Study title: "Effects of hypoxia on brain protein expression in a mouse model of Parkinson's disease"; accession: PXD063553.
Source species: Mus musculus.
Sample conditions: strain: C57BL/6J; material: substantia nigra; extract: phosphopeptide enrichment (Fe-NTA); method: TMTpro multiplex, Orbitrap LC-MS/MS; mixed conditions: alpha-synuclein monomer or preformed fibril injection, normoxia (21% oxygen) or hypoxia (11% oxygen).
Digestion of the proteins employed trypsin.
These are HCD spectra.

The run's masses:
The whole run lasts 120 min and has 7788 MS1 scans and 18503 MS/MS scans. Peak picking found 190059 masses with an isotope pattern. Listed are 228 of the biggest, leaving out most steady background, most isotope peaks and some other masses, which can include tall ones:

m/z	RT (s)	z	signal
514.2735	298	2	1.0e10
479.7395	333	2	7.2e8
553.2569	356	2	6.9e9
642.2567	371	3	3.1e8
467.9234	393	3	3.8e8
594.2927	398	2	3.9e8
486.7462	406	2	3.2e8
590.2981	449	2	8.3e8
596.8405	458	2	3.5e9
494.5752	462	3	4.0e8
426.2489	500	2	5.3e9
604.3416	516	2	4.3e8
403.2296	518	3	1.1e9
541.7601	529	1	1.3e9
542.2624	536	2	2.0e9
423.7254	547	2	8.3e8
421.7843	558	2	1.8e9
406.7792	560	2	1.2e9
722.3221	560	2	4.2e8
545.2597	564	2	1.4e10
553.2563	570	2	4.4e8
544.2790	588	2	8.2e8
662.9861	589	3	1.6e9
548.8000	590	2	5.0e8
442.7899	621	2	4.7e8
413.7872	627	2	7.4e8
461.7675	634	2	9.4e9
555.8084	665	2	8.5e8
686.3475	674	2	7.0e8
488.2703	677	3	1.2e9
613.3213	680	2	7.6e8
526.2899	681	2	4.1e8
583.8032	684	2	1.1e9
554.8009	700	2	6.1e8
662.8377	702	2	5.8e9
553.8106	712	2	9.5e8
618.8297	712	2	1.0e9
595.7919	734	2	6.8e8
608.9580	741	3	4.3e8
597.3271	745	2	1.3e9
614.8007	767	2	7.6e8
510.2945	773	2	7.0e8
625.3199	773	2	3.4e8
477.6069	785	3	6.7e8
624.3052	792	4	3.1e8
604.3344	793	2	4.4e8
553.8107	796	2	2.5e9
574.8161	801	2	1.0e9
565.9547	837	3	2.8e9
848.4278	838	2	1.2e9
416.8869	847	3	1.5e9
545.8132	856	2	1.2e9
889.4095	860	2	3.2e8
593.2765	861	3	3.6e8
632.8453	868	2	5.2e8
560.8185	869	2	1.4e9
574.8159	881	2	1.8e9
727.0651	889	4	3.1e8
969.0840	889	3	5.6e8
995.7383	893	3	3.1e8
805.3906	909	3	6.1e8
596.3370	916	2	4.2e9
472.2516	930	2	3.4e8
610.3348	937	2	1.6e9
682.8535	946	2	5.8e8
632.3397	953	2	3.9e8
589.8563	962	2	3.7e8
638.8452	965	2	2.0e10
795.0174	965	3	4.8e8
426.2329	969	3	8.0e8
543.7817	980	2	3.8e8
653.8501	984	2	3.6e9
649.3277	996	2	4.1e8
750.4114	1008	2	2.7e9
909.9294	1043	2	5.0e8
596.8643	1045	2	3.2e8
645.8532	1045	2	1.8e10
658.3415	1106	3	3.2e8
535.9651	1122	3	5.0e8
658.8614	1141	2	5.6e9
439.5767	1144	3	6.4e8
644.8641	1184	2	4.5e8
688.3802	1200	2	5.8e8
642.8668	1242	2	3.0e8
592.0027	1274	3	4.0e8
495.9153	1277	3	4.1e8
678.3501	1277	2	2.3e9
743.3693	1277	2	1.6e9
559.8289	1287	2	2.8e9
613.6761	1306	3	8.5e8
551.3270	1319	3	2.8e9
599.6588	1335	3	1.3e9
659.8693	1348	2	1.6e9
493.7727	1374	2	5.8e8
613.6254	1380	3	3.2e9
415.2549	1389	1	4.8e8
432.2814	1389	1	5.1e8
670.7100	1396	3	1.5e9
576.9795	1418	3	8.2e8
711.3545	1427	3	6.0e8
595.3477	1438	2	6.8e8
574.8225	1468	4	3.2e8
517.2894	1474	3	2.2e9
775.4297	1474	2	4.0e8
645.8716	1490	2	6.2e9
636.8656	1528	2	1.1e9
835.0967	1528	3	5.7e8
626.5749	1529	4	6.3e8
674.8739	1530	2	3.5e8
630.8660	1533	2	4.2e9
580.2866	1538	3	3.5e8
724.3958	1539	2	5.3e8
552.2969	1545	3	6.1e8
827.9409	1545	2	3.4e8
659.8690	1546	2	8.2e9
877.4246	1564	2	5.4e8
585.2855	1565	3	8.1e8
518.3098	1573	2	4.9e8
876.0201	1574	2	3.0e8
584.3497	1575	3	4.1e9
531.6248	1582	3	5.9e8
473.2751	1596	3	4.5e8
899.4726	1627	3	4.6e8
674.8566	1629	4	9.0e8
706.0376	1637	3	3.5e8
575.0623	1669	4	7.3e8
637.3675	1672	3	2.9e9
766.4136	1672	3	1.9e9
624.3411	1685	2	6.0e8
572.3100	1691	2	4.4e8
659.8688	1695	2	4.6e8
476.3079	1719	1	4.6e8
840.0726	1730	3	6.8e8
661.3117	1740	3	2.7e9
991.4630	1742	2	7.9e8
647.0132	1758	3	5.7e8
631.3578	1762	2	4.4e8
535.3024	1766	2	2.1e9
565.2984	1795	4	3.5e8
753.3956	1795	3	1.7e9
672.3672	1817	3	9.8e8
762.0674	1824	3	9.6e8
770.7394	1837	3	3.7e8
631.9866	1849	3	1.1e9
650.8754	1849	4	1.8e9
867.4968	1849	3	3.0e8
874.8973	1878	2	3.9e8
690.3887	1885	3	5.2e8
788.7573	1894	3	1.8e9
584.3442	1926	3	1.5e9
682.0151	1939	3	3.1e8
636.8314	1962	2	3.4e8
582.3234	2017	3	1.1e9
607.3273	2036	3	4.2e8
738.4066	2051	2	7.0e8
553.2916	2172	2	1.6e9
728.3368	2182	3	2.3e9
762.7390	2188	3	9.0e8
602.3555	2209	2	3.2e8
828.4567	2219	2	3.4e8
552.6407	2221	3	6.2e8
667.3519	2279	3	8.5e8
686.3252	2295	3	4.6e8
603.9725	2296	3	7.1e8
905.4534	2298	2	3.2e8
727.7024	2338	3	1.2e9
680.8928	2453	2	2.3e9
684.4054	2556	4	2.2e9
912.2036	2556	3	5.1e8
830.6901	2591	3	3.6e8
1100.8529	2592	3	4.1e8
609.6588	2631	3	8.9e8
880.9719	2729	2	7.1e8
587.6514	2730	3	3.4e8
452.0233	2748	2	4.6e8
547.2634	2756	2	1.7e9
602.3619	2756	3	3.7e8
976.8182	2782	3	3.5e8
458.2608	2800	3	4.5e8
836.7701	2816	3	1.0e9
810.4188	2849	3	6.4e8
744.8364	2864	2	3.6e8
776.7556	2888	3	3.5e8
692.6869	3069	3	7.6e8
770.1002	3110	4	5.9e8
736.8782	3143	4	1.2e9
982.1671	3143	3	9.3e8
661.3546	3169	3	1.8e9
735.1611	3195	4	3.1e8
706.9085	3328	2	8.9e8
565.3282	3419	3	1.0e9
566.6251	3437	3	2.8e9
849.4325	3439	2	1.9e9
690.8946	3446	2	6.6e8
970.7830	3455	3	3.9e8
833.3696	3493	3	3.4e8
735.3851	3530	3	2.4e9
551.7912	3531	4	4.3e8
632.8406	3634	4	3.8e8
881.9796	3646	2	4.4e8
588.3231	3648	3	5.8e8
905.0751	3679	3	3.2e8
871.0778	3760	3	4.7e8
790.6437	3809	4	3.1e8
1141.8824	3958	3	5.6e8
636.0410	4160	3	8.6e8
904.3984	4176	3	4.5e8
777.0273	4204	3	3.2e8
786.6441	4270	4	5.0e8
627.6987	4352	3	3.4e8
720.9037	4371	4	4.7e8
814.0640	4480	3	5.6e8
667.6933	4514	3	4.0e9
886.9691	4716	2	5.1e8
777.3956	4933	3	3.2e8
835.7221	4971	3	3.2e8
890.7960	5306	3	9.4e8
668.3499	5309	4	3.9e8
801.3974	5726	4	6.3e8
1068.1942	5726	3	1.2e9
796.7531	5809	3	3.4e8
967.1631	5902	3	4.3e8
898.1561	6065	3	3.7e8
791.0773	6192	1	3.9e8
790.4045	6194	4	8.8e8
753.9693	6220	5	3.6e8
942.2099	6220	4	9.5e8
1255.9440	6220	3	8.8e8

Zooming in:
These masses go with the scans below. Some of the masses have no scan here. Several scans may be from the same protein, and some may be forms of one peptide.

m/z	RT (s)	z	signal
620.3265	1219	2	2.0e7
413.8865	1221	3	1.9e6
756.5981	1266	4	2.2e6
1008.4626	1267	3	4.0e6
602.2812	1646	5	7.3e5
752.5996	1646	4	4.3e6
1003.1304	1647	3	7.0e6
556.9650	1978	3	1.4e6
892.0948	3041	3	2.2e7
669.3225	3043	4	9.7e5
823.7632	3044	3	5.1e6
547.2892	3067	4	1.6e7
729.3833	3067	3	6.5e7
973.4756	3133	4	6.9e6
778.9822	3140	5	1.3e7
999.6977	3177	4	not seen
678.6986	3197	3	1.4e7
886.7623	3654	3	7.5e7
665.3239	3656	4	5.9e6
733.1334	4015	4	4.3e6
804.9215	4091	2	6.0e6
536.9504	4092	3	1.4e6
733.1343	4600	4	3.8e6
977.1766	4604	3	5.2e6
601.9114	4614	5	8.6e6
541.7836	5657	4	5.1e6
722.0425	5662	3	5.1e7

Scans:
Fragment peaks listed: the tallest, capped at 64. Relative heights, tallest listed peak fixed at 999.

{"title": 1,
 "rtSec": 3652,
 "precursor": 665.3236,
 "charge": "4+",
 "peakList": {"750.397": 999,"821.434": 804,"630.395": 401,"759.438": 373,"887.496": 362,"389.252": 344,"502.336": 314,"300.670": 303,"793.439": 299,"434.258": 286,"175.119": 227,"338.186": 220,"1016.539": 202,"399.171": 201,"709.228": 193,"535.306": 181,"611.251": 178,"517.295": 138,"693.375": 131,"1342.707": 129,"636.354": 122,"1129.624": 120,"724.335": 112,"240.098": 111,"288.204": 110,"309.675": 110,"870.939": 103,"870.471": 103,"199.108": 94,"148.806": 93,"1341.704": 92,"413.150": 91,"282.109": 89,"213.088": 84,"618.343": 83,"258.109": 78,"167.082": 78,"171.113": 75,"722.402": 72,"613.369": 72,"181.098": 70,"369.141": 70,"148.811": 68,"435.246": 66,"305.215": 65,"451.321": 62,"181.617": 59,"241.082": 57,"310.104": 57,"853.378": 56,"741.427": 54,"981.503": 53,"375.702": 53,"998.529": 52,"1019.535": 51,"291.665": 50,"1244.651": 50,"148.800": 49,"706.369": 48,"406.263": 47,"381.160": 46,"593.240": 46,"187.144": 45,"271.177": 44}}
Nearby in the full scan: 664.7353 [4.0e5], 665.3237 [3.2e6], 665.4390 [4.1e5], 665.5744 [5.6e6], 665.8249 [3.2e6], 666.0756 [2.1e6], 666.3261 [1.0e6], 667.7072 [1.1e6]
Peak assignments: 175.119 = y1 +R; 288.204 = y2 +I; 389.252 = y3 +T; 502.336 = y4 +L; 630.395 = y5 +Q; 759.438 = y6 +E; 887.496 = y7 +Q; 1016.539 = y8 +E; 1129.624 = y9 +L; 1244.651 = y10 +D; 1341.704 = y11 +P; 434.258 = b1 +(+304.21)-E; 535.306 = b2 +T; 636.354 = b3 +T; 693.375 = b4 +G; 750.397 = b5 +G; 821.434 = b6 +A; 1019.535 = b8 +PT; 271.177 = y2-NH3; 613.369 = y5-NH3; 741.427 = y6-H2O; 870.471 = y7-NH3; 435.246 = y7-H2O^2+; 998.529 = y8-H2O; 517.295 = b2-H2O; 618.343 = b3-H2O; 406.263 = a1; 722.402 = a5; 793.439 = a6; 171.113 = int. PT-CO; 181.098 = int. PT-H2O; 199.108 = int. PT; 213.088 = int. PD; 240.098 = int. EQ-H2O; 258.109 = int. EQ; 709.228 = int. PTMS(+79.97)PD; 305.215 = cleaved tag; 1342.707 = y11 isotope
Suggested sequence: (+304.21)-ETTGGAPTMS(+79.97)PDLEQEQLTIR, 0.98

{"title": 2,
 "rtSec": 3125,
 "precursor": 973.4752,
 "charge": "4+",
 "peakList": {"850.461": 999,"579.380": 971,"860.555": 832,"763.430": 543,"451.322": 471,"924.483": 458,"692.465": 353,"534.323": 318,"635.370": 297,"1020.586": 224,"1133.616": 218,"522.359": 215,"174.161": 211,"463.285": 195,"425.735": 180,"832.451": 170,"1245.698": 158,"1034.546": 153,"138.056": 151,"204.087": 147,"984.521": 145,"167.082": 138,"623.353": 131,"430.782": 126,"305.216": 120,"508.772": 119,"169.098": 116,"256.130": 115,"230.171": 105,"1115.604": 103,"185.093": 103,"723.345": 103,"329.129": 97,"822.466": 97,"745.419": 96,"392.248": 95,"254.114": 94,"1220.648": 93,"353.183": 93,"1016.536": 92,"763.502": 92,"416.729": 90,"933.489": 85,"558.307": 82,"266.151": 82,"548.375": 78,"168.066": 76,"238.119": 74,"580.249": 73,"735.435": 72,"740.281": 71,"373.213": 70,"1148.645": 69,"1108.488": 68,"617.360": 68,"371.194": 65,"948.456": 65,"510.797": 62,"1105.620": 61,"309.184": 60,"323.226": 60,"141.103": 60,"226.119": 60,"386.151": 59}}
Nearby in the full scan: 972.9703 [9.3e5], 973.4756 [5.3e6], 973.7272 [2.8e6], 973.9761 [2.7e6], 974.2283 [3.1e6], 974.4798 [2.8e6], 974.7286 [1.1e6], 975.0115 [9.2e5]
Peak assignments: 451.322 = y1 +K(+304.21); 522.359 = y2 +A; 579.380 = y3 +G; 692.465 = y4 +L; 763.502 = y5 +A; 860.555 = y6 +P; 430.782 = y6^2+; 1020.586 = y7 +C(+57.02); 510.797 = y7^2+; 1148.645 = y9 +GA; 1245.698 = y10 +P; 623.353 = y10^2+; 392.248 = b1 +(+304.21)-S; 463.285 = b2 +A; 534.323 = b3 +A; 635.370 = b4 +T; 763.430 = b5 +Q; 850.461 = b6 +S; 1034.546 = b8 +PS; 1133.616 = b9 +V; 1220.648 = b10 +S; 984.521 = y20-H3PO4^2+; 617.360 = b4-H2O; 745.419 = b5-H2O; 832.451 = b6-H2O; 1016.536 = b8-H2O; 1115.604 = b9-H2O; 735.435 = a5; 822.466 = a6; 1105.620 = a9; 141.103 = int. PA-CO; 167.082 = int. SP-H2O; 169.098 = int. PA; 185.093 = int. SP; 226.119 = int. PGA; 238.119 = int. PSA-H2O; 256.130 = int. PSA; 329.129 = int. AC(+57.02)P; 371.194 = int. SPSV; 386.151 = int. PGAC(+57.02); 305.216 = cleaved tag
Suggested sequence: (+304.21)-SAATQSPSVSSSSSGAEPSALGGGGGS(+79.97)PGAC(+57.02)PALGAK(+304.21), 0.50; else (+304.21)-SAATQSPSVSSSSSGAEPS(+79.97)ALGGGGGSPGAC(+57.02)PALGAK(+304.21), 0.25; else (+304.21)-SAATQSPSVSS(+79.97)SSSGAEPSALGGGGGSPGAC(+57.02)PALGAK(+304.21), 0.05; else (+304.21)-SAATQSPSVSSS(+79.97)SSGAEPSALGGGGGSPGAC(+57.02)PALGAK(+304.21), 0.05
The site of the modification is ambiguous.

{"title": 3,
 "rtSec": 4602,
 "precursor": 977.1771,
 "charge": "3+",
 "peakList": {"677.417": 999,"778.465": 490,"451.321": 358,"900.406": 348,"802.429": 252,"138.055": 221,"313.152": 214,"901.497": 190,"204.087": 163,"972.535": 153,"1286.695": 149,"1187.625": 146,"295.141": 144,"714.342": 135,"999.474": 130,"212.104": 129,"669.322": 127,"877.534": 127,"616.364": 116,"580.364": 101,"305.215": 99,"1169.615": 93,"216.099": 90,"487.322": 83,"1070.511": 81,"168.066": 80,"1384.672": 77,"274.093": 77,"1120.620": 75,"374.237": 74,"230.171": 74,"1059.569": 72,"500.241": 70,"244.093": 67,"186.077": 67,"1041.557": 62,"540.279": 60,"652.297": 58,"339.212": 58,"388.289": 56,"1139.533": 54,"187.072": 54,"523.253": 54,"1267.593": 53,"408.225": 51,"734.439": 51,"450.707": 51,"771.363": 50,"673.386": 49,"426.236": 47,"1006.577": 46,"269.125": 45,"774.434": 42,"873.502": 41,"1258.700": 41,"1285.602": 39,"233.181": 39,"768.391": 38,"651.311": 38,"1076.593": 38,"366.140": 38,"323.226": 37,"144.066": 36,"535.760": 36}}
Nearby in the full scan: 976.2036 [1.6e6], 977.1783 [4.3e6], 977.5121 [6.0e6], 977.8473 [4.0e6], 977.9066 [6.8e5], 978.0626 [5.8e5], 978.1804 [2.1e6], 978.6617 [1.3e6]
Peak assignments: 451.321 = y1 +K(+304.21); 580.364 = y2 +E; 677.417 = y3 +P; 339.212 = y3^2+; 778.465 = y4 +T; 877.534 = y5 +V; 1006.577 = y6 +E; 1120.620 = y7 +N; 714.342 = b3 +(+304.21)-S(+79.97)LE; 771.363 = b4 +G; 900.406 = b5 +E; 999.474 = b6 +V; 1070.511 = b7 +A; 1285.602 = b9 +SQ; 1384.672 = b10 +V; 487.322 = b2-H3PO4; 616.364 = b3-H3PO4; 673.386 = b4-H3PO4; 802.429 = b5-H3PO4; 901.497 = b6-H3PO4; 972.535 = b7-H3PO4; 1059.569 = b8-H3PO4; 1139.533 = b8-H2O; 1187.625 = b9-H3PO4; 1267.593 = b9-H2O; 1286.695 = b10-H3PO4; 187.072 = int. EG; 212.104 = int. PN; 216.099 = int. SQ; 244.093 = int. NE; 295.141 = int. PNT-H2O; 313.152 = int. PNT; 426.236 = int. PNTL; 540.279 = int. PNTLN; 669.322 = int. PNTLNE; 305.215 = cleaved tag
Suggested sequence: (+304.21)-S(+79.97)LEGEVASQVPNTLNEVTPEK(+304.21), 0.99

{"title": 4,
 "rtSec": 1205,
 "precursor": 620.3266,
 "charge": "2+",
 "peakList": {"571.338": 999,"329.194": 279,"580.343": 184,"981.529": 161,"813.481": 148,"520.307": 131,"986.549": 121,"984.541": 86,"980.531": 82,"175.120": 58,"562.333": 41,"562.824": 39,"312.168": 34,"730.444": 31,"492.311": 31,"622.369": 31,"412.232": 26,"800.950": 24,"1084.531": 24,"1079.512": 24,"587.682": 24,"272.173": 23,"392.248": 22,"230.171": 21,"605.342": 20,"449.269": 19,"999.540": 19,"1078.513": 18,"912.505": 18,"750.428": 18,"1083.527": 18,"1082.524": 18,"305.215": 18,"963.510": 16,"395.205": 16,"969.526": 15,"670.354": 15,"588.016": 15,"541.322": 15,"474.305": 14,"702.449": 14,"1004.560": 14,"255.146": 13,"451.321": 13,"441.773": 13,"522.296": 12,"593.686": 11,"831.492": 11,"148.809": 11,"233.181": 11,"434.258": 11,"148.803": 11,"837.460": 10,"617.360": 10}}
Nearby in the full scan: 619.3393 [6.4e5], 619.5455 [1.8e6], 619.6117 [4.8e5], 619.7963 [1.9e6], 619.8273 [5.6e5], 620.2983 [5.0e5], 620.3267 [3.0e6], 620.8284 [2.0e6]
Peak assignments: 175.120 = y1 +R; 329.194 = y3 +PG; 392.248 = b1 +(+304.21)-S; 449.269 = b2 +G; 520.307 = b3 +A; 617.360 = b4 +P; 730.444 = b5 +L; 312.168 = y3-NH3; 412.232 = y4-H3PO4; 622.369 = y6-H3PO4; 750.428 = y8-H3PO4; 813.481 = b6-H3PO4; 492.311 = a3; 702.449 = a5; 571.338 = p-H3PO4^2+; 305.215 = cleaved tag
Suggested sequence: (+304.21)-SGAPLT(+79.97)PGR, 0.99

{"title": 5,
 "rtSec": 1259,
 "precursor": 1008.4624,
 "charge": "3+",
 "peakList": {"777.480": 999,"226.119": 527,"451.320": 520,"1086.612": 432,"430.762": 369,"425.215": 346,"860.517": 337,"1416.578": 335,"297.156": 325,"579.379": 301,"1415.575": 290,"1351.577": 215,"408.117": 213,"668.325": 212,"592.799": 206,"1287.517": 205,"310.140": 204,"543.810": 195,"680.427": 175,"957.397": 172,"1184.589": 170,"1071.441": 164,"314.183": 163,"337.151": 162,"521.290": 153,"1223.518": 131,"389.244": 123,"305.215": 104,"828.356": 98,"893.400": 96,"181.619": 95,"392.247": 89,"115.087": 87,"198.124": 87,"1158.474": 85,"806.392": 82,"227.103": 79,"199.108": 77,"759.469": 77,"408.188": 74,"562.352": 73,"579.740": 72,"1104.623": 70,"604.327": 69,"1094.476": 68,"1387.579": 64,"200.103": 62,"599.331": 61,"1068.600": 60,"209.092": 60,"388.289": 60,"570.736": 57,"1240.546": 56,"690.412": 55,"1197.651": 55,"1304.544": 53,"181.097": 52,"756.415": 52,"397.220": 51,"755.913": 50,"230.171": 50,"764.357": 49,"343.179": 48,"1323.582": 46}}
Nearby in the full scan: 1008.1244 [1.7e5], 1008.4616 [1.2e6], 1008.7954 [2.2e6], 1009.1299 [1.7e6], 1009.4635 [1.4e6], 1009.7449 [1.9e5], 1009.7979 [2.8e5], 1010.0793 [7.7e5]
Peak assignments: 451.320 = y1 +K(+304.21); 579.379 = y2 +Q; 680.427 = y3 +T; 777.480 = y4 +P; 389.244 = y4^2+; 1184.589 = y7 +PET(+79.97); 592.799 = y7^2+; 392.247 = b1 +(+304.21)-S; 521.290 = b2 +E; 668.325 = b3 +M(+15.99); 828.356 = b4 +C(+57.02); 957.397 = b5 +E; 1071.441 = b6 +N; 1158.474 = b7 +S; 1287.517 = b8 +E; 1415.575 = b9 +Q; 562.352 = y2-NH3; 759.469 = y4-H2O; 860.517 = y5-H3PO4; 430.762 = y5-H3PO4^2+; 1086.612 = y7-H3PO4; 543.810 = y7-H3PO4^2+; 755.913 = y11-H3PO4^2+; 604.327 = b3-CH4SO; 764.357 = b4-CH4SO; 893.400 = b5-CH4SO; 1094.476 = b7-CH4SO; 1223.518 = b8-CH4SO; 1351.577 = b9-CH4SO; 1387.579 = a9; 181.097 = int. PT-H2O; 198.124 = int. QP-CO; 199.108 = int. PT; 200.103 = int. QA; 209.092 = int. PE-H2O; 226.119 = int. QP; 227.103 = int. PE; 297.156 = int. PQA; 408.117 = int. PET(+79.97); 425.215 = int. QPQA; 305.215 = cleaved tag; 756.415 = y11-H3PO4^2+ isotope; 1416.578 = b9 isotope
Suggested sequence: (+304.21)-SEM(+15.99)C(+57.02)ENSEQPQAQPET(+79.97)PTQK(+304.21), 0.99

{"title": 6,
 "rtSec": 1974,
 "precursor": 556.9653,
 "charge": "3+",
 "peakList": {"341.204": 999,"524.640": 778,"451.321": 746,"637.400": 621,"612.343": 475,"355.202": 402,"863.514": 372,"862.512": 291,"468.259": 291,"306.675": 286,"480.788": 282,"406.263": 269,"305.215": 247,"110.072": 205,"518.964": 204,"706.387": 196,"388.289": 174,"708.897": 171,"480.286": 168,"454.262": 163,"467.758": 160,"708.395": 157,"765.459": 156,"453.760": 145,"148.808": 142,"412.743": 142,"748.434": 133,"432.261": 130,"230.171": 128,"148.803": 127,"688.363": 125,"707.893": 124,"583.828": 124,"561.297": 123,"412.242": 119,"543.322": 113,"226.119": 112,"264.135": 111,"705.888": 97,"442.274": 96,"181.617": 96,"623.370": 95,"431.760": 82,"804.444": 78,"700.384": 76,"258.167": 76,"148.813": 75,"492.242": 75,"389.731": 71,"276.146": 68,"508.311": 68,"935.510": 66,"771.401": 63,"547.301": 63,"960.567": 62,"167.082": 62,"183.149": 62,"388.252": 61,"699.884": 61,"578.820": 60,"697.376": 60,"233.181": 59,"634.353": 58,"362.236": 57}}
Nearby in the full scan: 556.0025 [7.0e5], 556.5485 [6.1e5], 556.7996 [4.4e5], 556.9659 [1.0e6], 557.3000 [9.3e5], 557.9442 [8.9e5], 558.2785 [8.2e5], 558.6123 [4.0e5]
Peak assignments: 451.321 = y1 +K(+304.21); 637.400 = y2 +W; 765.459 = y3 +Q; 862.512 = y4 +P; 431.760 = y4^2+; 480.286 = y5^2+ +P; 406.263 = b1 +(+304.21)-T; 543.322 = b2 +H; 748.434 = y3-NH3; 612.343 = b3-H3PO4; 306.675 = b3-H3PO4^2+; 355.202 = b4-H3PO4^2+; 467.758 = b6-H3PO4^2+; 110.072 = H immonium; 305.215 = cleaved tag
Suggested sequence: (+304.21)-THS(+79.97)PPQWK(+304.21), 0.99

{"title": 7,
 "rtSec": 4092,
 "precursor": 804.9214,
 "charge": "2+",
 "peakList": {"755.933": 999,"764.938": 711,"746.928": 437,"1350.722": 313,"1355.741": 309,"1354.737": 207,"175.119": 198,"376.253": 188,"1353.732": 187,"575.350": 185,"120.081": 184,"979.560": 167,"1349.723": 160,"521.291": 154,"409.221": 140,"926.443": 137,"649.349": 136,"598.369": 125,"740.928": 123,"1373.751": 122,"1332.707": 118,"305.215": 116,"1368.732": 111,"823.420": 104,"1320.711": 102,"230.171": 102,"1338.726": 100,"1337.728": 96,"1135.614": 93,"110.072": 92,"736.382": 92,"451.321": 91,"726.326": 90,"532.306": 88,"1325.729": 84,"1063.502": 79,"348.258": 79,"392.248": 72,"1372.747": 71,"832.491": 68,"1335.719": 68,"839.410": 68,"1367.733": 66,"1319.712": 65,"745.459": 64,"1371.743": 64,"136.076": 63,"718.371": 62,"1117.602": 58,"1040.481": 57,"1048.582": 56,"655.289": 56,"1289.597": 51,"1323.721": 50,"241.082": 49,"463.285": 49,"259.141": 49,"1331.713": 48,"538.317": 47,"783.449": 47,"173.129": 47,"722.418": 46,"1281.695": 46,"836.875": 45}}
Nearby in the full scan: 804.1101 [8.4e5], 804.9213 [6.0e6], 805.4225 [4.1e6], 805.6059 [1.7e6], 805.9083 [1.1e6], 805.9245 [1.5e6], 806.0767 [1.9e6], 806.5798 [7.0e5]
Peak assignments: 175.119 = y1 +R; 575.350 = y5; 745.459 = y7 +GI; 832.491 = y8 +S; 979.560 = y9 +F; 376.253 = b1 +(+304.21)-A; 463.285 = b2 +S; 259.141 = y2-NH3; 1048.582 = y10-H3PO4; 1135.614 = y11-H3PO4; 532.306 = b3-H3PO4; 348.258 = a1; 755.933 = p-H3PO4^2+; 120.081 = F immonium; 305.215 = cleaved tag
Suggested sequence: (+304.21)-ASS(+79.97)FSGISVLTR, 0.99

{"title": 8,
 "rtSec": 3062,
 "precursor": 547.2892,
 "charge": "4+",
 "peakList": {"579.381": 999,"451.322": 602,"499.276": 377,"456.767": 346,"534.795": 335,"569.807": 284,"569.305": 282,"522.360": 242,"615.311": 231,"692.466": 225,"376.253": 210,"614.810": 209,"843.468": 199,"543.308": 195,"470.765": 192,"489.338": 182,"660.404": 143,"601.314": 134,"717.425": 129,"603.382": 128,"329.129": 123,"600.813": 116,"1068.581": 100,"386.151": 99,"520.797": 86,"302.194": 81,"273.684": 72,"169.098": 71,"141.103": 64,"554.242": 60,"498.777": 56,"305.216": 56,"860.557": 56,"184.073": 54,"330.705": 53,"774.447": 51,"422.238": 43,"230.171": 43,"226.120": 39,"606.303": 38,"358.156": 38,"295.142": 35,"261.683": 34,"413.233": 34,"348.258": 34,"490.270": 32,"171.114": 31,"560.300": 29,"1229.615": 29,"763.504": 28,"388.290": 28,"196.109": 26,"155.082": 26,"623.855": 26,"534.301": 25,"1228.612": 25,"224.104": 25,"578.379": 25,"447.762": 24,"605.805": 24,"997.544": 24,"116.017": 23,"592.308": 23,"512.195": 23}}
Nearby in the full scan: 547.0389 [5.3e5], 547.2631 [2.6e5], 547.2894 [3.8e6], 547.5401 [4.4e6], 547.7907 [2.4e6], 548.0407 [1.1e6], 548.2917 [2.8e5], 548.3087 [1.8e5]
Peak assignments: 451.322 = y1 +K(+304.21); 522.360 = y2 +A; 261.683 = y2^2+; 579.381 = y3 +G; 692.466 = y4 +L; 763.504 = y5 +A; 860.557 = y6 +P; 376.253 = b1 +(+304.21)-A; 489.338 = b2 +L; 603.382 = b4 +GG; 660.404 = b5 +G; 717.425 = b6 +G; 774.447 = b7 +G; 843.468 = b8-H3PO4; 997.544 = b10-H3PO4; 1068.581 = b11-H3PO4; 1228.612 = b12-H3PO4; 348.258 = a1; 141.103 = int. PA-CO; 155.082 = int. PG; 169.098 = int. PA; 171.114 = int. LG; 226.120 = int. PGA; 329.129 = int. AC(+57.02)P; 386.151 = int. PGAC(+57.02); 554.242 = int. PGAC(+57.02)PA; 305.216 = cleaved tag; 1229.615 = b12-H3PO4 isotope
Suggested sequence: (+304.21)-ALGGGGGS(+79.97)PGAC(+57.02)PALGAK(+304.21), 0.99

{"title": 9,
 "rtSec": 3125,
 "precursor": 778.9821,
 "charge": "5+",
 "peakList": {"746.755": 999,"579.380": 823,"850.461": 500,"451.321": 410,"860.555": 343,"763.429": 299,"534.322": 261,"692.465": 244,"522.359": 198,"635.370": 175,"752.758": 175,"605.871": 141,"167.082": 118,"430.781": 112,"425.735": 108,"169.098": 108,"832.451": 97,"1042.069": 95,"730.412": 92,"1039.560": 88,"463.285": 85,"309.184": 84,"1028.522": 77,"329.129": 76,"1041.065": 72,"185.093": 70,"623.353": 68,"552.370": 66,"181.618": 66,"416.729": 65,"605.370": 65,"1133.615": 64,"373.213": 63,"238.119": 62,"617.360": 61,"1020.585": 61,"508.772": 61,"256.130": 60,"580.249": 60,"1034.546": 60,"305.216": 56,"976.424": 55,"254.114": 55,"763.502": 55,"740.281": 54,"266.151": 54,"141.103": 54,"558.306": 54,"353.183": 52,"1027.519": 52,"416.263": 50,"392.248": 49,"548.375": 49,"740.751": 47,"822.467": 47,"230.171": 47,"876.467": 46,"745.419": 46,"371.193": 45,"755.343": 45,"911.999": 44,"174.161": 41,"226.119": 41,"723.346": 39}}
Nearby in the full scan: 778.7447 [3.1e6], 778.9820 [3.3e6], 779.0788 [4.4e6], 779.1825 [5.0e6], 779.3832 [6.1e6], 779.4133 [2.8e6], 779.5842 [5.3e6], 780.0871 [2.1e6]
Peak assignments: 451.321 = y1 +K(+304.21); 522.359 = y2 +A; 579.380 = y3 +G; 692.465 = y4 +L; 763.502 = y5 +A; 860.555 = y6 +P; 430.781 = y6^2+; 1020.585 = y7 +C(+57.02); 623.353 = y10^2+ +PGA; 392.248 = b1 +(+304.21)-S; 463.285 = b2 +A; 534.322 = b3 +A; 635.370 = b4 +T; 763.429 = b5 +Q; 850.461 = b6 +S; 1034.546 = b8 +PS; 1133.615 = b9 +V; 617.360 = b4-H2O; 745.419 = b5-H2O; 832.451 = b6-H2O; 822.467 = a6; 141.103 = int. PA-CO; 167.082 = int. SP-H2O; 169.098 = int. PA; 185.093 = int. SP; 226.119 = int. PGA; 238.119 = int. PSA-H2O; 256.130 = int. PSA; 329.129 = int. AC(+57.02)P; 371.193 = int. SPSV; 305.216 = cleaved tag
Suggested sequence: (+304.21)-SAATQSPSVSSSSSGAEPSALGGGGGS(+79.97)PGAC(+57.02)PALGAK(+304.21), 0.30; else (+304.21)-SAATQSPSVSS(+79.97)SSSGAEPSALGGGGGSPGAC(+57.02)PALGAK(+304.21), 0.10; else (+304.21)-SAATQSPSVS(+79.97)SSSSGAEPSALGGGGGSPGAC(+57.02)PALGAK(+304.21), 0.10; else (+304.21)-SAATQSPSVSSS(+79.97)SSGAEPSALGGGGGSPGAC(+57.02)PALGAK(+304.21), 0.10
The site of the modification is ambiguous.

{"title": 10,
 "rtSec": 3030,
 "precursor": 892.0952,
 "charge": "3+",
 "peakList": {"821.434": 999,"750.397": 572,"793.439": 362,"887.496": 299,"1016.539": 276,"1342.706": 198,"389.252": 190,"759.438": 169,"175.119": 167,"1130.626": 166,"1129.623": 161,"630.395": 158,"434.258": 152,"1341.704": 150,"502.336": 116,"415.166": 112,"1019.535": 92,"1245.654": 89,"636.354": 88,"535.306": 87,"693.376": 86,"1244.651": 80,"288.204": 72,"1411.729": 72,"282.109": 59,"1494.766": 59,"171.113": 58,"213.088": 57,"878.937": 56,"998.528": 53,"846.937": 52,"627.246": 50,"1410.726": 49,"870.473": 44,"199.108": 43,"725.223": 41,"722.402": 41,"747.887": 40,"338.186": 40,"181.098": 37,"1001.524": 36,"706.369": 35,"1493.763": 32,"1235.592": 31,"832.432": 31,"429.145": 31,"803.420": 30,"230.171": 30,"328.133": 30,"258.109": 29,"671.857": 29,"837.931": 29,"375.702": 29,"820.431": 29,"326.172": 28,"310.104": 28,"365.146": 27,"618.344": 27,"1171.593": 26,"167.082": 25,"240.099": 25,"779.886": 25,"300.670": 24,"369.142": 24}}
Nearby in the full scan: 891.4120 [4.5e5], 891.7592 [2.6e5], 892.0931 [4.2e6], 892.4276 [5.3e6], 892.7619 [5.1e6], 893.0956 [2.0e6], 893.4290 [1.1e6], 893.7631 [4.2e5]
Against scan 1, this peptide measures about 16.00 Da heavier. The peaks in common include that scan's y4, y5, y6, y7, y8, y9, y10 and y11.
Peak assignments: 175.119 = y1 +R; 288.204 = y2 +I; 389.252 = y3 +T; 502.336 = y4 +L; 630.395 = y5 +Q; 759.438 = y6 +E; 887.496 = y7 +Q; 1016.539 = y8 +E; 1129.623 = y9 +L; 1244.651 = y10 +D; 1341.704 = y11 +P; 434.258 = b1 +(+304.21)-E; 535.306 = b2 +T; 636.354 = b3 +T; 693.376 = b4 +G; 750.397 = b5 +G; 821.434 = b6 +A; 1019.535 = b8 +PT; 870.473 = y7-NH3; 998.528 = y8-H2O; 1410.726 = y12-H3PO4; 618.344 = b3-H2O; 803.420 = b6-H2O; 1001.524 = b8-H2O; 1235.592 = b10-H3PO4; 722.402 = a5; 793.439 = a6; 171.113 = int. PT-CO; 181.098 = int. PT-H2O; 199.108 = int. PT; 213.088 = int. PD; 240.099 = int. EQ-H2O; 258.109 = int. EQ; 326.172 = int. PDL; 725.223 = int. PTM(+15.99)S(+79.97)PD; 1130.626 = y9 isotope; 1245.654 = y10 isotope; 1342.706 = y11 isotope; 1411.729 = y12-H3PO4 isotope
Suggested sequence: (+304.21)-ETTGGAPTM(+15.99)S(+79.97)PDLEQEQLTIR, 0.99

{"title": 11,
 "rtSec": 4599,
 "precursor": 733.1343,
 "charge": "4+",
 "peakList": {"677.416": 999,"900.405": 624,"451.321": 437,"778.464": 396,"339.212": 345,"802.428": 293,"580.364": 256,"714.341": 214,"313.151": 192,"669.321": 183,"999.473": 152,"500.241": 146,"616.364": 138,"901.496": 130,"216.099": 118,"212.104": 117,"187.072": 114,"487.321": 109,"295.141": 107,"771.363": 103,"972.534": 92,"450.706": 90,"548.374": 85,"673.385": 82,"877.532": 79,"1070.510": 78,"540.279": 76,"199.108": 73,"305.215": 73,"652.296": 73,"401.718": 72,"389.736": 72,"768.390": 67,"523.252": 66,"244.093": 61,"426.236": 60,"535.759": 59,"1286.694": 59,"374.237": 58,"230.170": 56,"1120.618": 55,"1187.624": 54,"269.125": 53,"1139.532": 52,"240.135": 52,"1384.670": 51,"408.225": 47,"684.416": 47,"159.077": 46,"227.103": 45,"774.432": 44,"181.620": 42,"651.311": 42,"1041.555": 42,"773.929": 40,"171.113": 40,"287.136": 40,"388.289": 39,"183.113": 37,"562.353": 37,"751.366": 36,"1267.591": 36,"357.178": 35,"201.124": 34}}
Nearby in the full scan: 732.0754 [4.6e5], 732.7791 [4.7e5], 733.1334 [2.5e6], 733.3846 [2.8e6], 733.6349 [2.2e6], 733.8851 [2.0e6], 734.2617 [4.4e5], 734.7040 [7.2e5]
Same neutral mass as scan 3, at another charge and at about the same time. The peaks in common include scan 3's b10, y1, y2, y3, y3^2+, y4, y5 and y7.
Peak assignments: 451.321 = y1 +K(+304.21); 580.364 = y2 +E; 677.416 = y3 +P; 339.212 = y3^2+; 778.464 = y4 +T; 389.736 = y4^2+; 877.532 = y5 +V; 1120.618 = y7 +NE; 714.341 = b3 +(+304.21)-S(+79.97)LE; 771.363 = b4 +G; 900.405 = b5 +E; 999.473 = b6 +V; 1070.510 = b7 +A; 1384.670 = b10 +SQV; 562.353 = y2-H2O; 487.321 = b2-H3PO4; 616.364 = b3-H3PO4; 673.385 = b4-H3PO4; 802.428 = b5-H3PO4; 901.496 = b6-H3PO4; 972.534 = b7-H3PO4; 1139.532 = b8-H2O; 1187.624 = b9-H3PO4; 1267.591 = b9-H2O; 1286.694 = b10-H3PO4; 159.077 = int. AS; 171.113 = int. VA; 183.113 = int. VT-H2O; 187.072 = int. EG; 199.108 = int. TP; 201.124 = int. VT; 212.104 = int. PN; 216.099 = int. SQ; 227.103 = int. PE; 244.093 = int. NE; 269.125 = int. ASQ-H2O; 287.136 = int. ASQ; 295.141 = int. PNT-H2O; 313.151 = int. PNT; 357.178 = int. LNE; 426.236 = int. PNTL; 540.279 = int. PNTLN; 669.321 = int. PNTLNE; 305.215 = cleaved tag
Suggested sequence: (+304.21)-S(+79.97)LEGEVASQVPNTLNEVTPEK(+304.21), 0.99

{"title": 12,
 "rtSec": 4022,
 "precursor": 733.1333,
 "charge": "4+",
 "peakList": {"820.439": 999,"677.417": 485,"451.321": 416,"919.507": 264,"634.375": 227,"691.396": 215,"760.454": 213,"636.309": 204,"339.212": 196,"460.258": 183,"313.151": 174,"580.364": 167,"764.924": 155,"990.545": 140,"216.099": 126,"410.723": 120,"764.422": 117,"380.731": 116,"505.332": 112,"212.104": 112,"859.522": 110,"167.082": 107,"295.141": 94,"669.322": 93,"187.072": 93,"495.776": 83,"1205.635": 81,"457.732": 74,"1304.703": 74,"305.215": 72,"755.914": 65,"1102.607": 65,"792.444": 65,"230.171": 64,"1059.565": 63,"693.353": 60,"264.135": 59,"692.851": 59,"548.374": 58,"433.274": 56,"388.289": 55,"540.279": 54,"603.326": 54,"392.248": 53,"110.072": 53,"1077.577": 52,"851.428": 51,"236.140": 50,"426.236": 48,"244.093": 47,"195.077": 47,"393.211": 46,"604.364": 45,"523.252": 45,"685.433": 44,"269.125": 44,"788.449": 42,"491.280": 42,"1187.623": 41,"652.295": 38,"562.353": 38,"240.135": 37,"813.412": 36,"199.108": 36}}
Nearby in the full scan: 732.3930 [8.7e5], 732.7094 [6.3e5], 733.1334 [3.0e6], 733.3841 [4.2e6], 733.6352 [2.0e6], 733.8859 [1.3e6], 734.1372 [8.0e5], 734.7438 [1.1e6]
The same precursor as scan 11, but 10 min earlier. A modification may sit on another residue here, which would move the fragments between the two sites. Shared peaks include scan 11's y1, y2, y3 and y3^2+.
Peak assignments: 451.321 = y1 +K(+304.21); 580.364 = y2 +E; 677.417 = y3 +P; 339.212 = y3^2+; 813.412 = y11^2+; 392.248 = b1 +(+304.21)-S; 505.332 = b2 +L; 634.375 = b3 +E; 691.396 = b4 +G; 820.439 = b5 +E; 919.507 = b6 +V; 990.545 = b7 +A; 1077.577 = b8 +S; 1205.635 = b9 +Q; 1304.703 = b10 +V; 562.353 = y2-H2O; 760.454 = y4-H3PO4; 380.731 = y4-H3PO4^2+; 859.522 = y5-H3PO4; 1102.607 = y7-H3PO4; 764.422 = y11-H3PO4^2+; 1059.565 = b8-H2O; 1187.623 = b9-H2O; 792.444 = a5; 187.072 = int. EG; 212.104 = int. PN; 216.099 = int. SQ; 244.093 = int. NE; 295.141 = int. PNT-H2O; 313.151 = int. PNT; 426.236 = int. PNTL; 540.279 = int. PNTLN; 669.322 = int. PNTLNE; 305.215 = cleaved tag; 764.924 = y11-H3PO4^2+ isotope
Suggested sequence: (+304.21)-SLEGEVASQVPNTLNEVT(+79.97)PEK(+304.21), 0.99

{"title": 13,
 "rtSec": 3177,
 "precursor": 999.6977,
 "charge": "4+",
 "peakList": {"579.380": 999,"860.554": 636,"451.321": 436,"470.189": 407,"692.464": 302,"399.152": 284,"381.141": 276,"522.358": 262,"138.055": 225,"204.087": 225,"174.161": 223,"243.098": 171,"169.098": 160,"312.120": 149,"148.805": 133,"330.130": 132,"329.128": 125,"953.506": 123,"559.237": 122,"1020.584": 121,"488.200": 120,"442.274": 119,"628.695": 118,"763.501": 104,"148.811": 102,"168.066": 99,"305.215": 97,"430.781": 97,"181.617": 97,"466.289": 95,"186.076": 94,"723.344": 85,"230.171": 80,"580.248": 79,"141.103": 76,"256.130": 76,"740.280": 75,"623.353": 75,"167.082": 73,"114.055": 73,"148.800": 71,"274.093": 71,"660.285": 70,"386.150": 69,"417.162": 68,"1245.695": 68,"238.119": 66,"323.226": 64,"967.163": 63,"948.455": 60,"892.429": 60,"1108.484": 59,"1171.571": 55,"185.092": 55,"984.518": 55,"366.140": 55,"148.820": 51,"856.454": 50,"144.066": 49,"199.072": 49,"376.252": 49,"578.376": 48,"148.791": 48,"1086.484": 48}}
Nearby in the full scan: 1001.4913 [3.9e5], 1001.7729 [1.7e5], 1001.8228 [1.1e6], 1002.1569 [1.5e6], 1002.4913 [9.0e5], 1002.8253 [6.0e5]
Peak assignments: 451.321 = y1 +K(+304.21); 522.358 = y2 +A; 579.380 = y3 +G; 692.464 = y4 +L; 763.501 = y5 +A; 860.554 = y6 +P; 430.781 = y6^2+; 1020.584 = y7 +C(+57.02); 1245.695 = y10 +PGA; 623.353 = y10^2+; 114.055 = b1 +(+42.01)-A; 243.098 = b2 +E; 330.130 = b3 +S; 417.162 = b4 +S; 488.200 = b5 +A; 559.237 = b6 +A; 660.285 = b7 +T; 984.518 = y20-H3PO4^2+; 312.120 = b3-H2O; 399.152 = b4-H2O; 470.189 = b5-H2O; 141.103 = int. PA-CO; 167.082 = int. PS-H2O; 169.098 = int. PA; 185.092 = int. PS; 238.119 = int. PSA-H2O; 256.130 = int. PSA; 329.128 = int. AC(+57.02)P; 386.150 = int. PGAC(+57.02); 305.215 = cleaved tag
Suggested sequence: (+42.01)-AESSAATQS(+79.97)PSVSSSSSGAEPSALGGGGGS(+79.97)PGAC(+57.02)PALGAK(+304.21), 0.35; else (+42.01)-AESSAATQS(+79.97)PSVSSSSSGAEPS(+79.97)ALGGGGGSPGAC(+57.02)PALGAK(+304.21), 0.10; else (+42.01)-AESSAATQS(+79.97)PS(+79.97)VSSSSSGAEPSALGGGGGSPGAC(+57.02)PALGAK(+304.21), 0.05
The site of the modification is ambiguous.

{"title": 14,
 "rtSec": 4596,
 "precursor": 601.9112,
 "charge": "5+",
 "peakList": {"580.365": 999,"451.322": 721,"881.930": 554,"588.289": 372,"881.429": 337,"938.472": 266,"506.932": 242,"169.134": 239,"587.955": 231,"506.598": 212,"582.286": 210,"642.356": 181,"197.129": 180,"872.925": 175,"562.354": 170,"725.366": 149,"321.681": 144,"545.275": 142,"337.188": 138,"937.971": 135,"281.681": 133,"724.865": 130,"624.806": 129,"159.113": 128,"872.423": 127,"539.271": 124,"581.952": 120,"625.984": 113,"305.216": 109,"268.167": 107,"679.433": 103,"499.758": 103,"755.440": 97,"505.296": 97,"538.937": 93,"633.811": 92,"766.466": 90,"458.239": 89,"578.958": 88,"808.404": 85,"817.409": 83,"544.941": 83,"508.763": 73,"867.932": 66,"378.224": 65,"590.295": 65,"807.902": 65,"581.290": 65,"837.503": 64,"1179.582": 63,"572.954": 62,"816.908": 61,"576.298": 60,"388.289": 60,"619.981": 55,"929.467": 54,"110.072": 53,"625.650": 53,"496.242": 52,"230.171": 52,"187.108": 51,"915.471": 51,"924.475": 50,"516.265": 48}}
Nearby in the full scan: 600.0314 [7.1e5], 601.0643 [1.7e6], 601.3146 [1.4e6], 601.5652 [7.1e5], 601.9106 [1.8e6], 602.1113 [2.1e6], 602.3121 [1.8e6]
Peak assignments: 451.322 = y1 +K(+304.21); 580.365 = y2 +E; 679.433 = y3 +V; 766.466 = y4 +S; 837.503 = y5 +A; 505.296 = b2 +(+304.21)-AE; 642.356 = b3 +H; 321.681 = b3^2+; 755.440 = b4 +I; 378.224 = b4^2+; 915.471 = b5 +C(+57.02); 458.239 = b5^2+; 508.763 = b6^2+ +T; 1179.582 = b7 +Y; 590.295 = b7^2+; 633.811 = b8^2+ +S; 562.354 = y2-H2O; 281.681 = y2-H2O^2+; 499.758 = b6-H2O^2+; 581.290 = b7-H2O^2+; 624.806 = b8-H2O^2+; 724.865 = b10-H3PO4^2+; 816.908 = b12-H3PO4^2+; 881.429 = b13-H3PO4^2+; 937.971 = b14-H3PO4^2+; 159.113 = int. SV-CO; 169.134 = int. PV-CO; 187.108 = int. SV; 197.129 = int. PV; 268.167 = int. PVA; 110.072 = H immonium; 305.216 = cleaved tag; 725.366 = b10-H3PO4^2+ isotope; 817.409 = b12-H3PO4^2+ isotope; 881.930 = b13-H3PO4^2+ isotope; 938.472 = b14-H3PO4^2+ isotope
Suggested sequence: (+304.21)-AEHIC(+57.02)TYSLS(+79.97)PSELPVASVEK(+304.21), 0.75; else (+304.21)-AEHIC(+57.02)TYS(+79.97)LSPSELPVASVEK(+304.21), 0.20
The site of the modification is ambiguous.

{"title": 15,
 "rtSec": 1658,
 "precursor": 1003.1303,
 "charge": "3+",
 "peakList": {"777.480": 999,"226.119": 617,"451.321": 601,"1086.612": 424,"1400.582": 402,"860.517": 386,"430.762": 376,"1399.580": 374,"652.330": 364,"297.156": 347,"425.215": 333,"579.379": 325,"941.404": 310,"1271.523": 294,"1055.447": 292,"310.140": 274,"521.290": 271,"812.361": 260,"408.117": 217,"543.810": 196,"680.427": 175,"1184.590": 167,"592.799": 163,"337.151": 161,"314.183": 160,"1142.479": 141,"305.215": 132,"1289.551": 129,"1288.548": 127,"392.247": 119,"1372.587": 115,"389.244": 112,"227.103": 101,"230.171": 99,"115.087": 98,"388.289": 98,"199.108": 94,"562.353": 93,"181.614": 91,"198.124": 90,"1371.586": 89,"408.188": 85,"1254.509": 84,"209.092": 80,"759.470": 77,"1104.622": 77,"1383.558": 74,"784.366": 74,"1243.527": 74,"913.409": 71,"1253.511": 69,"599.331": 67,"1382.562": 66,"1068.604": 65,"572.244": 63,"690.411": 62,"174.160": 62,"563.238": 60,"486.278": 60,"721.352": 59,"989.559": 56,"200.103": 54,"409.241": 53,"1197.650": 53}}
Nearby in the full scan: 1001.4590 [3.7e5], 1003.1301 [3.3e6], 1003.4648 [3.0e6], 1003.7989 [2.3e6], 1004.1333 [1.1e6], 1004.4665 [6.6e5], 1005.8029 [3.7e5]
Relative to scan 5, this peptide measures about 16.00 Da lighter. Shared peaks include scan 5's b2, y1, y2, y3, y4, y4^2+, y7 and y7^2+. Shifted by that mass: scan 5's b3 to 652.330, b4 to 812.361, b5 to 941.404, b6 to 1055.447, b7 to 1142.479.
Peak assignments: 451.321 = y1 +K(+304.21); 579.379 = y2 +Q; 680.427 = y3 +T; 777.480 = y4 +P; 389.244 = y4^2+; 1184.590 = y7 +PET(+79.97); 592.799 = y7^2+; 392.247 = b1 +(+304.21)-S; 521.290 = b2 +E; 652.330 = b3 +M; 812.361 = b4 +C(+57.02); 941.404 = b5 +E; 1055.447 = b6 +N; 1142.479 = b7 +S; 1271.523 = b8 +E; 1399.580 = b9 +Q; 562.353 = y2-NH3; 759.470 = y4-H2O; 860.517 = y5-H3PO4; 430.762 = y5-H3PO4^2+; 989.559 = y6-H3PO4; 1086.612 = y7-H3PO4; 543.810 = y7-H3PO4^2+; 1253.511 = b8-H2O; 1382.562 = b9-NH3; 784.366 = a4; 913.409 = a5; 1243.527 = a8; 1371.586 = a9; 198.124 = int. QP-CO; 199.108 = int. PT; 200.103 = int. QA; 209.092 = int. PE-H2O; 226.119 = int. QP; 227.103 = int. PE; 297.156 = int. PQA; 408.117 = int. PET(+79.97); 425.215 = int. QPQA; 305.215 = cleaved tag; 1254.509 = b8-H2O isotope; 1372.587 = a9 isotope; 1383.558 = b9-NH3 isotope; 1400.582 = b9 isotope
Suggested sequence: (+304.21)-SEMC(+57.02)ENSEQPQAQPET(+79.97)PTQK(+304.21), 0.99

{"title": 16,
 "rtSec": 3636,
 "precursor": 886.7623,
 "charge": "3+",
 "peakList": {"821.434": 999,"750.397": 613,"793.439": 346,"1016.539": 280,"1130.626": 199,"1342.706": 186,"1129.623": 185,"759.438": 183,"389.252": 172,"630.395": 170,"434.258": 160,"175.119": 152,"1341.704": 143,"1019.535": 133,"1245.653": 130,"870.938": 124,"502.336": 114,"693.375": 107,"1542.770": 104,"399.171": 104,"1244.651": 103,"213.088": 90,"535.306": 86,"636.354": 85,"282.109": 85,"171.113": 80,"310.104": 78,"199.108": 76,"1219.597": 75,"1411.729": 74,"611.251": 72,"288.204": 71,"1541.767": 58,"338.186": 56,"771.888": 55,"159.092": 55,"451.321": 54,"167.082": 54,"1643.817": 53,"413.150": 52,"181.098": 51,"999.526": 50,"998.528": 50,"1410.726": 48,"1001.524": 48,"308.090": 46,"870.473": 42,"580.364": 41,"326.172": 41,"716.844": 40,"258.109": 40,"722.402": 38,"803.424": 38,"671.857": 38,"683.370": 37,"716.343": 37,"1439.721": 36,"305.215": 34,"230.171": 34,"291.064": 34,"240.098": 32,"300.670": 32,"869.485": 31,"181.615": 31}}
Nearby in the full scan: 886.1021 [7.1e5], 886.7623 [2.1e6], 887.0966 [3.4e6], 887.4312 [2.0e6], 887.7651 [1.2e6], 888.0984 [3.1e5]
The same neutral mass as scan 1, in a different charge state and at about the same time. Recurring here: scan 1's y3, y4, y5, y6, y8, y9, y10 and y11.
Peak assignments: 175.119 = y1 +R; 288.204 = y2 +I; 389.252 = y3 +T; 502.336 = y4 +L; 630.395 = y5 +Q; 759.438 = y6 +E; 1016.539 = y8 +EQ; 1129.623 = y9 +L; 1244.651 = y10 +D; 1341.704 = y11 +P; 434.258 = b1 +(+304.21)-E; 535.306 = b2 +T; 636.354 = b3 +T; 693.375 = b4 +G; 750.397 = b5 +G; 821.434 = b6 +A; 1019.535 = b8 +PT; 869.485 = y7-H2O; 870.473 = y7-NH3; 998.528 = y8-H2O; 1410.726 = y12-H3PO4; 1541.767 = y13-H3PO4; 803.424 = b6-H2O; 1001.524 = b8-H2O; 1219.597 = b10-H3PO4; 722.402 = a5; 793.439 = a6; 171.113 = int. PT-CO; 181.098 = int. PT-H2O; 199.108 = int. PT; 213.088 = int. PD; 240.098 = int. EQ-H2O; 258.109 = int. EQ; 326.172 = int. PDL; 305.215 = cleaved tag; 999.526 = y8-H2O isotope; 1130.626 = y9 isotope; 1245.653 = y10 isotope; 1342.706 = y11 isotope; 1411.729 = y12-H3PO4 isotope; 1542.770 = y13-H3PO4 isotope
Suggested sequence: (+304.21)-ETTGGAPTMS(+79.97)PDLEQEQLTIR, 0.99

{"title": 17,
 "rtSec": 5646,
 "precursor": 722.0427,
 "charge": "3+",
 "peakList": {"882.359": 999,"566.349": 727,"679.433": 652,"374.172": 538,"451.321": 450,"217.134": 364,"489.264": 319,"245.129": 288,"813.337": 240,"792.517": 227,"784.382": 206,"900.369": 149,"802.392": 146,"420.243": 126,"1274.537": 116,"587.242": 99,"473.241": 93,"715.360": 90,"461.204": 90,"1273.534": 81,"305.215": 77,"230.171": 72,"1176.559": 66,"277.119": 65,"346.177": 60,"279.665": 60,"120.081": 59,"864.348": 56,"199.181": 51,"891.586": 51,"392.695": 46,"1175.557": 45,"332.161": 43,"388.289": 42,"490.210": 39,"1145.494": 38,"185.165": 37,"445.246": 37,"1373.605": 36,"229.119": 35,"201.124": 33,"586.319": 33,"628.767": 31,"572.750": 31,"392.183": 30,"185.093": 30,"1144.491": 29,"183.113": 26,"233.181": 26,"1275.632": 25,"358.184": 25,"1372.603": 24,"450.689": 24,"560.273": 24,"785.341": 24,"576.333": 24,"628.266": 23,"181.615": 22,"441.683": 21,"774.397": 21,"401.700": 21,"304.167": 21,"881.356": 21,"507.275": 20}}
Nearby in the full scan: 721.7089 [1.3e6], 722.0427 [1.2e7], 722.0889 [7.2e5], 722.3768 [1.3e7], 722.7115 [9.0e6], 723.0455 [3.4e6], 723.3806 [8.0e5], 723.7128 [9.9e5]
Peak assignments: 451.321 = y1 +K(+304.21); 566.349 = y2 +D; 679.433 = y3 +I; 792.517 = y4 +I; 891.586 = y5 +V; 420.243 = b1 +(+304.21)-D; 587.242 = b2 +S(+79.97); 813.337 = b4 +PE; 900.369 = b5 +S; 1144.491 = b7 +PF; 1273.534 = b8 +E; 1372.603 = b9 +V; 489.264 = b2-H3PO4; 586.319 = b3-H3PO4; 715.360 = b4-H3PO4; 802.392 = b5-H3PO4; 882.359 = b5-H2O; 1175.557 = b8-H3PO4; 785.341 = a4; 185.093 = int. SP; 201.124 = int. EV-CO; 217.134 = int. PF-CO; 229.119 = int. EV; 245.129 = int. PF; 277.119 = int. FE; 332.161 = int. SPF; 374.172 = int. PFE; 461.204 = int. ESPF; 473.241 = int. PFEV; 120.081 = F immonium; 305.215 = cleaved tag; 1145.494 = b7 isotope; 1274.537 = b8 isotope; 1373.605 = b9 isotope
Suggested sequence: (+304.21)-DS(+79.97)PESPFEVIIDK(+304.21), 0.99

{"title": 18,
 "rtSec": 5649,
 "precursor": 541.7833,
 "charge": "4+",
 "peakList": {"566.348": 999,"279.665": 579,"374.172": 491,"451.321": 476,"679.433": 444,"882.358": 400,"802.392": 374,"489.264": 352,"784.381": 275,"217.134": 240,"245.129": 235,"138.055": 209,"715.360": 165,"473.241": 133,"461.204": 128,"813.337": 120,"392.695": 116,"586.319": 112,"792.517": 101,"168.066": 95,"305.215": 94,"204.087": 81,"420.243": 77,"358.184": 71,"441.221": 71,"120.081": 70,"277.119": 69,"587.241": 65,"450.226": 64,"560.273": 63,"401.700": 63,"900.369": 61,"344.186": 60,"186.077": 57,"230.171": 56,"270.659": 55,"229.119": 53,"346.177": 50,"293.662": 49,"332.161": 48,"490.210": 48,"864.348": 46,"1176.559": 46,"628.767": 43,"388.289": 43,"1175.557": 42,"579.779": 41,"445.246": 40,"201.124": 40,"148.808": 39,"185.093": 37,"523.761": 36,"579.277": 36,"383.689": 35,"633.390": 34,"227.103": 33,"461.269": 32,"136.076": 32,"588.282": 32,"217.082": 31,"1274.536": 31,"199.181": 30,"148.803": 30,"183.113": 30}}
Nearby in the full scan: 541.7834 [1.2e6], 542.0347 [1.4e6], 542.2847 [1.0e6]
The same neutral mass as scan 17, in a different charge state and at about the same time. Recurring here: that scan's b1, b2, b4, b5, y1, y2, y3 and y4.
Peak assignments: 451.321 = y1 +K(+304.21); 566.348 = y2 +D; 679.433 = y3 +I; 792.517 = y4 +I; 420.243 = b1 +(+304.21)-D; 587.241 = b2 +S(+79.97); 813.337 = b4 +PE; 900.369 = b5 +S; 489.264 = b2-H3PO4; 586.319 = b3-H3PO4; 715.360 = b4-H3PO4; 802.392 = b5-H3PO4; 882.358 = b5-H2O; 1175.557 = b8-H3PO4; 185.093 = int. SP; 201.124 = int. EV-CO; 217.082 = int. ES; 217.134 = int. PF-CO; 227.103 = int. PE; 229.119 = int. EV; 245.129 = int. PF; 277.119 = int. FE; 332.161 = int. SPF; 374.172 = int. PFE; 461.204 = int. ESPF; 473.241 = int. PFEV; 120.081 = F immonium; 305.215 = cleaved tag; 1176.559 = b8-H3PO4 isotope
Suggested sequence: (+304.21)-DS(+79.97)PESPFEVIIDK(+304.21), 0.99

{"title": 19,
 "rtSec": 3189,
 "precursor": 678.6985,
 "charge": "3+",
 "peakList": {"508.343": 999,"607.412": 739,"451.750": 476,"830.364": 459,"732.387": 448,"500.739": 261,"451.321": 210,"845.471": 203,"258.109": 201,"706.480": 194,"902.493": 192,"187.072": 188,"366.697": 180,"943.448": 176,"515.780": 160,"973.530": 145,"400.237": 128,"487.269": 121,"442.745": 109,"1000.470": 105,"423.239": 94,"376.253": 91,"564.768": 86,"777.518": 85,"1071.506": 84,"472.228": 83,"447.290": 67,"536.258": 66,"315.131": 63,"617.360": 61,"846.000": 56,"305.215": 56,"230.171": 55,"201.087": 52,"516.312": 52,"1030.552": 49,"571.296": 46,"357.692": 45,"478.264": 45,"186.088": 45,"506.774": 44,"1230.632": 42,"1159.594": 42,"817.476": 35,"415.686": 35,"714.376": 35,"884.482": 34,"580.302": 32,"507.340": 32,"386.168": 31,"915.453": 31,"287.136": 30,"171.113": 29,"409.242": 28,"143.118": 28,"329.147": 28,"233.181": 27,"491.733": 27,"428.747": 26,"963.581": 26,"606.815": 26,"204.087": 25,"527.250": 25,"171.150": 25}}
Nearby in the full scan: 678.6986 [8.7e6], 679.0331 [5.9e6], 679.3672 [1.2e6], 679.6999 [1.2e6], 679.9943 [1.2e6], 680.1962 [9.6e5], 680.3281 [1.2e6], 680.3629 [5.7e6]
Peak assignments: 451.321 = y1 +K(+304.21); 508.343 = y2 +G; 607.412 = y3 +V; 706.480 = y4 +V; 777.518 = y5 +A; 963.581 = y7 +GE; 376.253 = b1 +(+304.21)-A; 447.290 = b2 +A; 830.364 = b5 +S(+79.97)TD; 943.448 = b6 +L; 1000.470 = b7 +G; 1071.506 = b8 +A; 516.312 = b3-H3PO4; 617.360 = b4-H3PO4; 732.387 = b5-H3PO4; 845.471 = b6-H3PO4; 902.493 = b7-H3PO4; 973.530 = b8-H3PO4; 1030.552 = b9-H3PO4; 1159.594 = b10-H3PO4; 1230.632 = b11-H3PO4; 915.453 = a6; 143.118 = int. LG-CO; 171.113 = int. LG; 186.088 = int. GAG; 187.072 = int. GE; 201.087 = int. EA; 258.109 = int. AGE; 315.131 = int. GAGE; 329.147 = int. AGEA; 305.215 = cleaved tag
Suggested sequence: (+304.21)-AAS(+79.97)TDLGAGEAVVGK(+304.21), 0.90; else (+304.21)-AAST(+79.97)DLGAGEAVVGK(+304.21), 0.10
The site of the modification is ambiguous.

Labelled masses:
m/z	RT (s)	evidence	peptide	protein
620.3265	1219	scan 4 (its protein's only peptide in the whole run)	(+304.21)-SGAPLT(+79.97)PGR	Cdip1 (rests on one peptide)
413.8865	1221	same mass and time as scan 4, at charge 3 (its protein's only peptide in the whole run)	(+304.21)-SGAPLT(+79.97)PGR	Cdip1 (rests on one peptide)
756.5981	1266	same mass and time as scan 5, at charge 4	(+304.21)-SEM(+15.99)C(+57.02)ENSEQPQAQPET(+79.97)PTQK(+304.21)	Rtn3
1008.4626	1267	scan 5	(+304.21)-SEM(+15.99)C(+57.02)ENSEQPQAQPET(+79.97)PTQK(+304.21)	Rtn3
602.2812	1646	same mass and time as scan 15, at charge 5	(+304.21)-SEMC(+57.02)ENSEQPQAQPET(+79.97)PTQK(+304.21)	Rtn3
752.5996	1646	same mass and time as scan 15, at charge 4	(+304.21)-SEMC(+57.02)ENSEQPQAQPET(+79.97)PTQK(+304.21)	Rtn3
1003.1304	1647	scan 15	(+304.21)-SEMC(+57.02)ENSEQPQAQPET(+79.97)PTQK(+304.21)	Rtn3
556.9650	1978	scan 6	(+304.21)-THS(+79.97)PPQWK(+304.21)	R3hdm1
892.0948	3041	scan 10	(+304.21)-ETTGGAPTM(+15.99)S(+79.97)PDLEQEQLTIR	Rtn3
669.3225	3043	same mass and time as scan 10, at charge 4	(+304.21)-ETTGGAPTM(+15.99)S(+79.97)PDLEQEQLTIR	Rtn3
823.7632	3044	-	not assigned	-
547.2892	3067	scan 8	(+304.21)-ALGGGGGS(+79.97)PGAC(+57.02)PALGAK(+304.21)	Rtn3
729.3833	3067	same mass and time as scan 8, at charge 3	(+304.21)-ALGGGGGS(+79.97)PGAC(+57.02)PALGAK(+304.21)	Rtn3
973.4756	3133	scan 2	(+304.21)-SAATQSPSVSSSSSGAEPSALGGGGGS(+79.97)PGAC(+57.02)PALGAK(+304.21) (site uncertain)	Rtn3
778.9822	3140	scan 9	(+304.21)-SAATQSPSVSSSSSGAEPSALGGGGGS(+79.97)PGAC(+57.02)PALGAK(+304.21) (only a guess)	Rtn3, if the peptide is right
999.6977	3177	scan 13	(+42.01)-AESSAATQS(+79.97)PSVSSSSSGAEPSALGGGGGS(+79.97)PGAC(+57.02)PALGAK(+304.21) (only a guess)	Rtn3, if the peptide is right
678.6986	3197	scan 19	(+304.21)-AAS(+79.97)TDLGAGEAVVGK(+304.21) (site uncertain)	R3hdm1
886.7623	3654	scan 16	(+304.21)-ETTGGAPTMS(+79.97)PDLEQEQLTIR	Rtn3
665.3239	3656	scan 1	(+304.21)-ETTGGAPTMS(+79.97)PDLEQEQLTIR	Rtn3
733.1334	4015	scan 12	(+304.21)-SLEGEVASQVPNTLNEVT(+79.97)PEK(+304.21)	Rtn3
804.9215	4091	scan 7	(+304.21)-ASS(+79.97)FSGISVLTR	R3hdm1
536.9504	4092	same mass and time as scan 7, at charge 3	(+304.21)-ASS(+79.97)FSGISVLTR	R3hdm1
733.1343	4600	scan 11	(+304.21)-S(+79.97)LEGEVASQVPNTLNEVTPEK(+304.21)	Rtn3
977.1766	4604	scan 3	(+304.21)-S(+79.97)LEGEVASQVPNTLNEVTPEK(+304.21)	Rtn3
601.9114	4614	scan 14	(+304.21)-AEHIC(+57.02)TYSLS(+79.97)PSELPVASVEK(+304.21) (site uncertain)	Rtn3
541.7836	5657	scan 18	(+304.21)-DS(+79.97)PESPFEVIIDK(+304.21)	Rtn3
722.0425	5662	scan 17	(+304.21)-DS(+79.97)PESPFEVIIDK(+304.21)	Rtn3

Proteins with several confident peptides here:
- Scans 1, 2, 3, 5, 8, 10, 11, 12, 14, 15, 16, 17 and 18: 7 peptides of Reticulon-3 (Rtn3, Q9ES97). These scans cover residues 5-41, 208-241, 509-549 and 664-684 of its 964 residues. Scans 9 and 13 may belong here too.
- Scans 6, 7 and 19: 3 peptides of R3H domain containing 1 (R3hdm1, E9Q9Q2). These scans cover residues 379-390, 879-886 and 1005-1019 of its 1135 residues.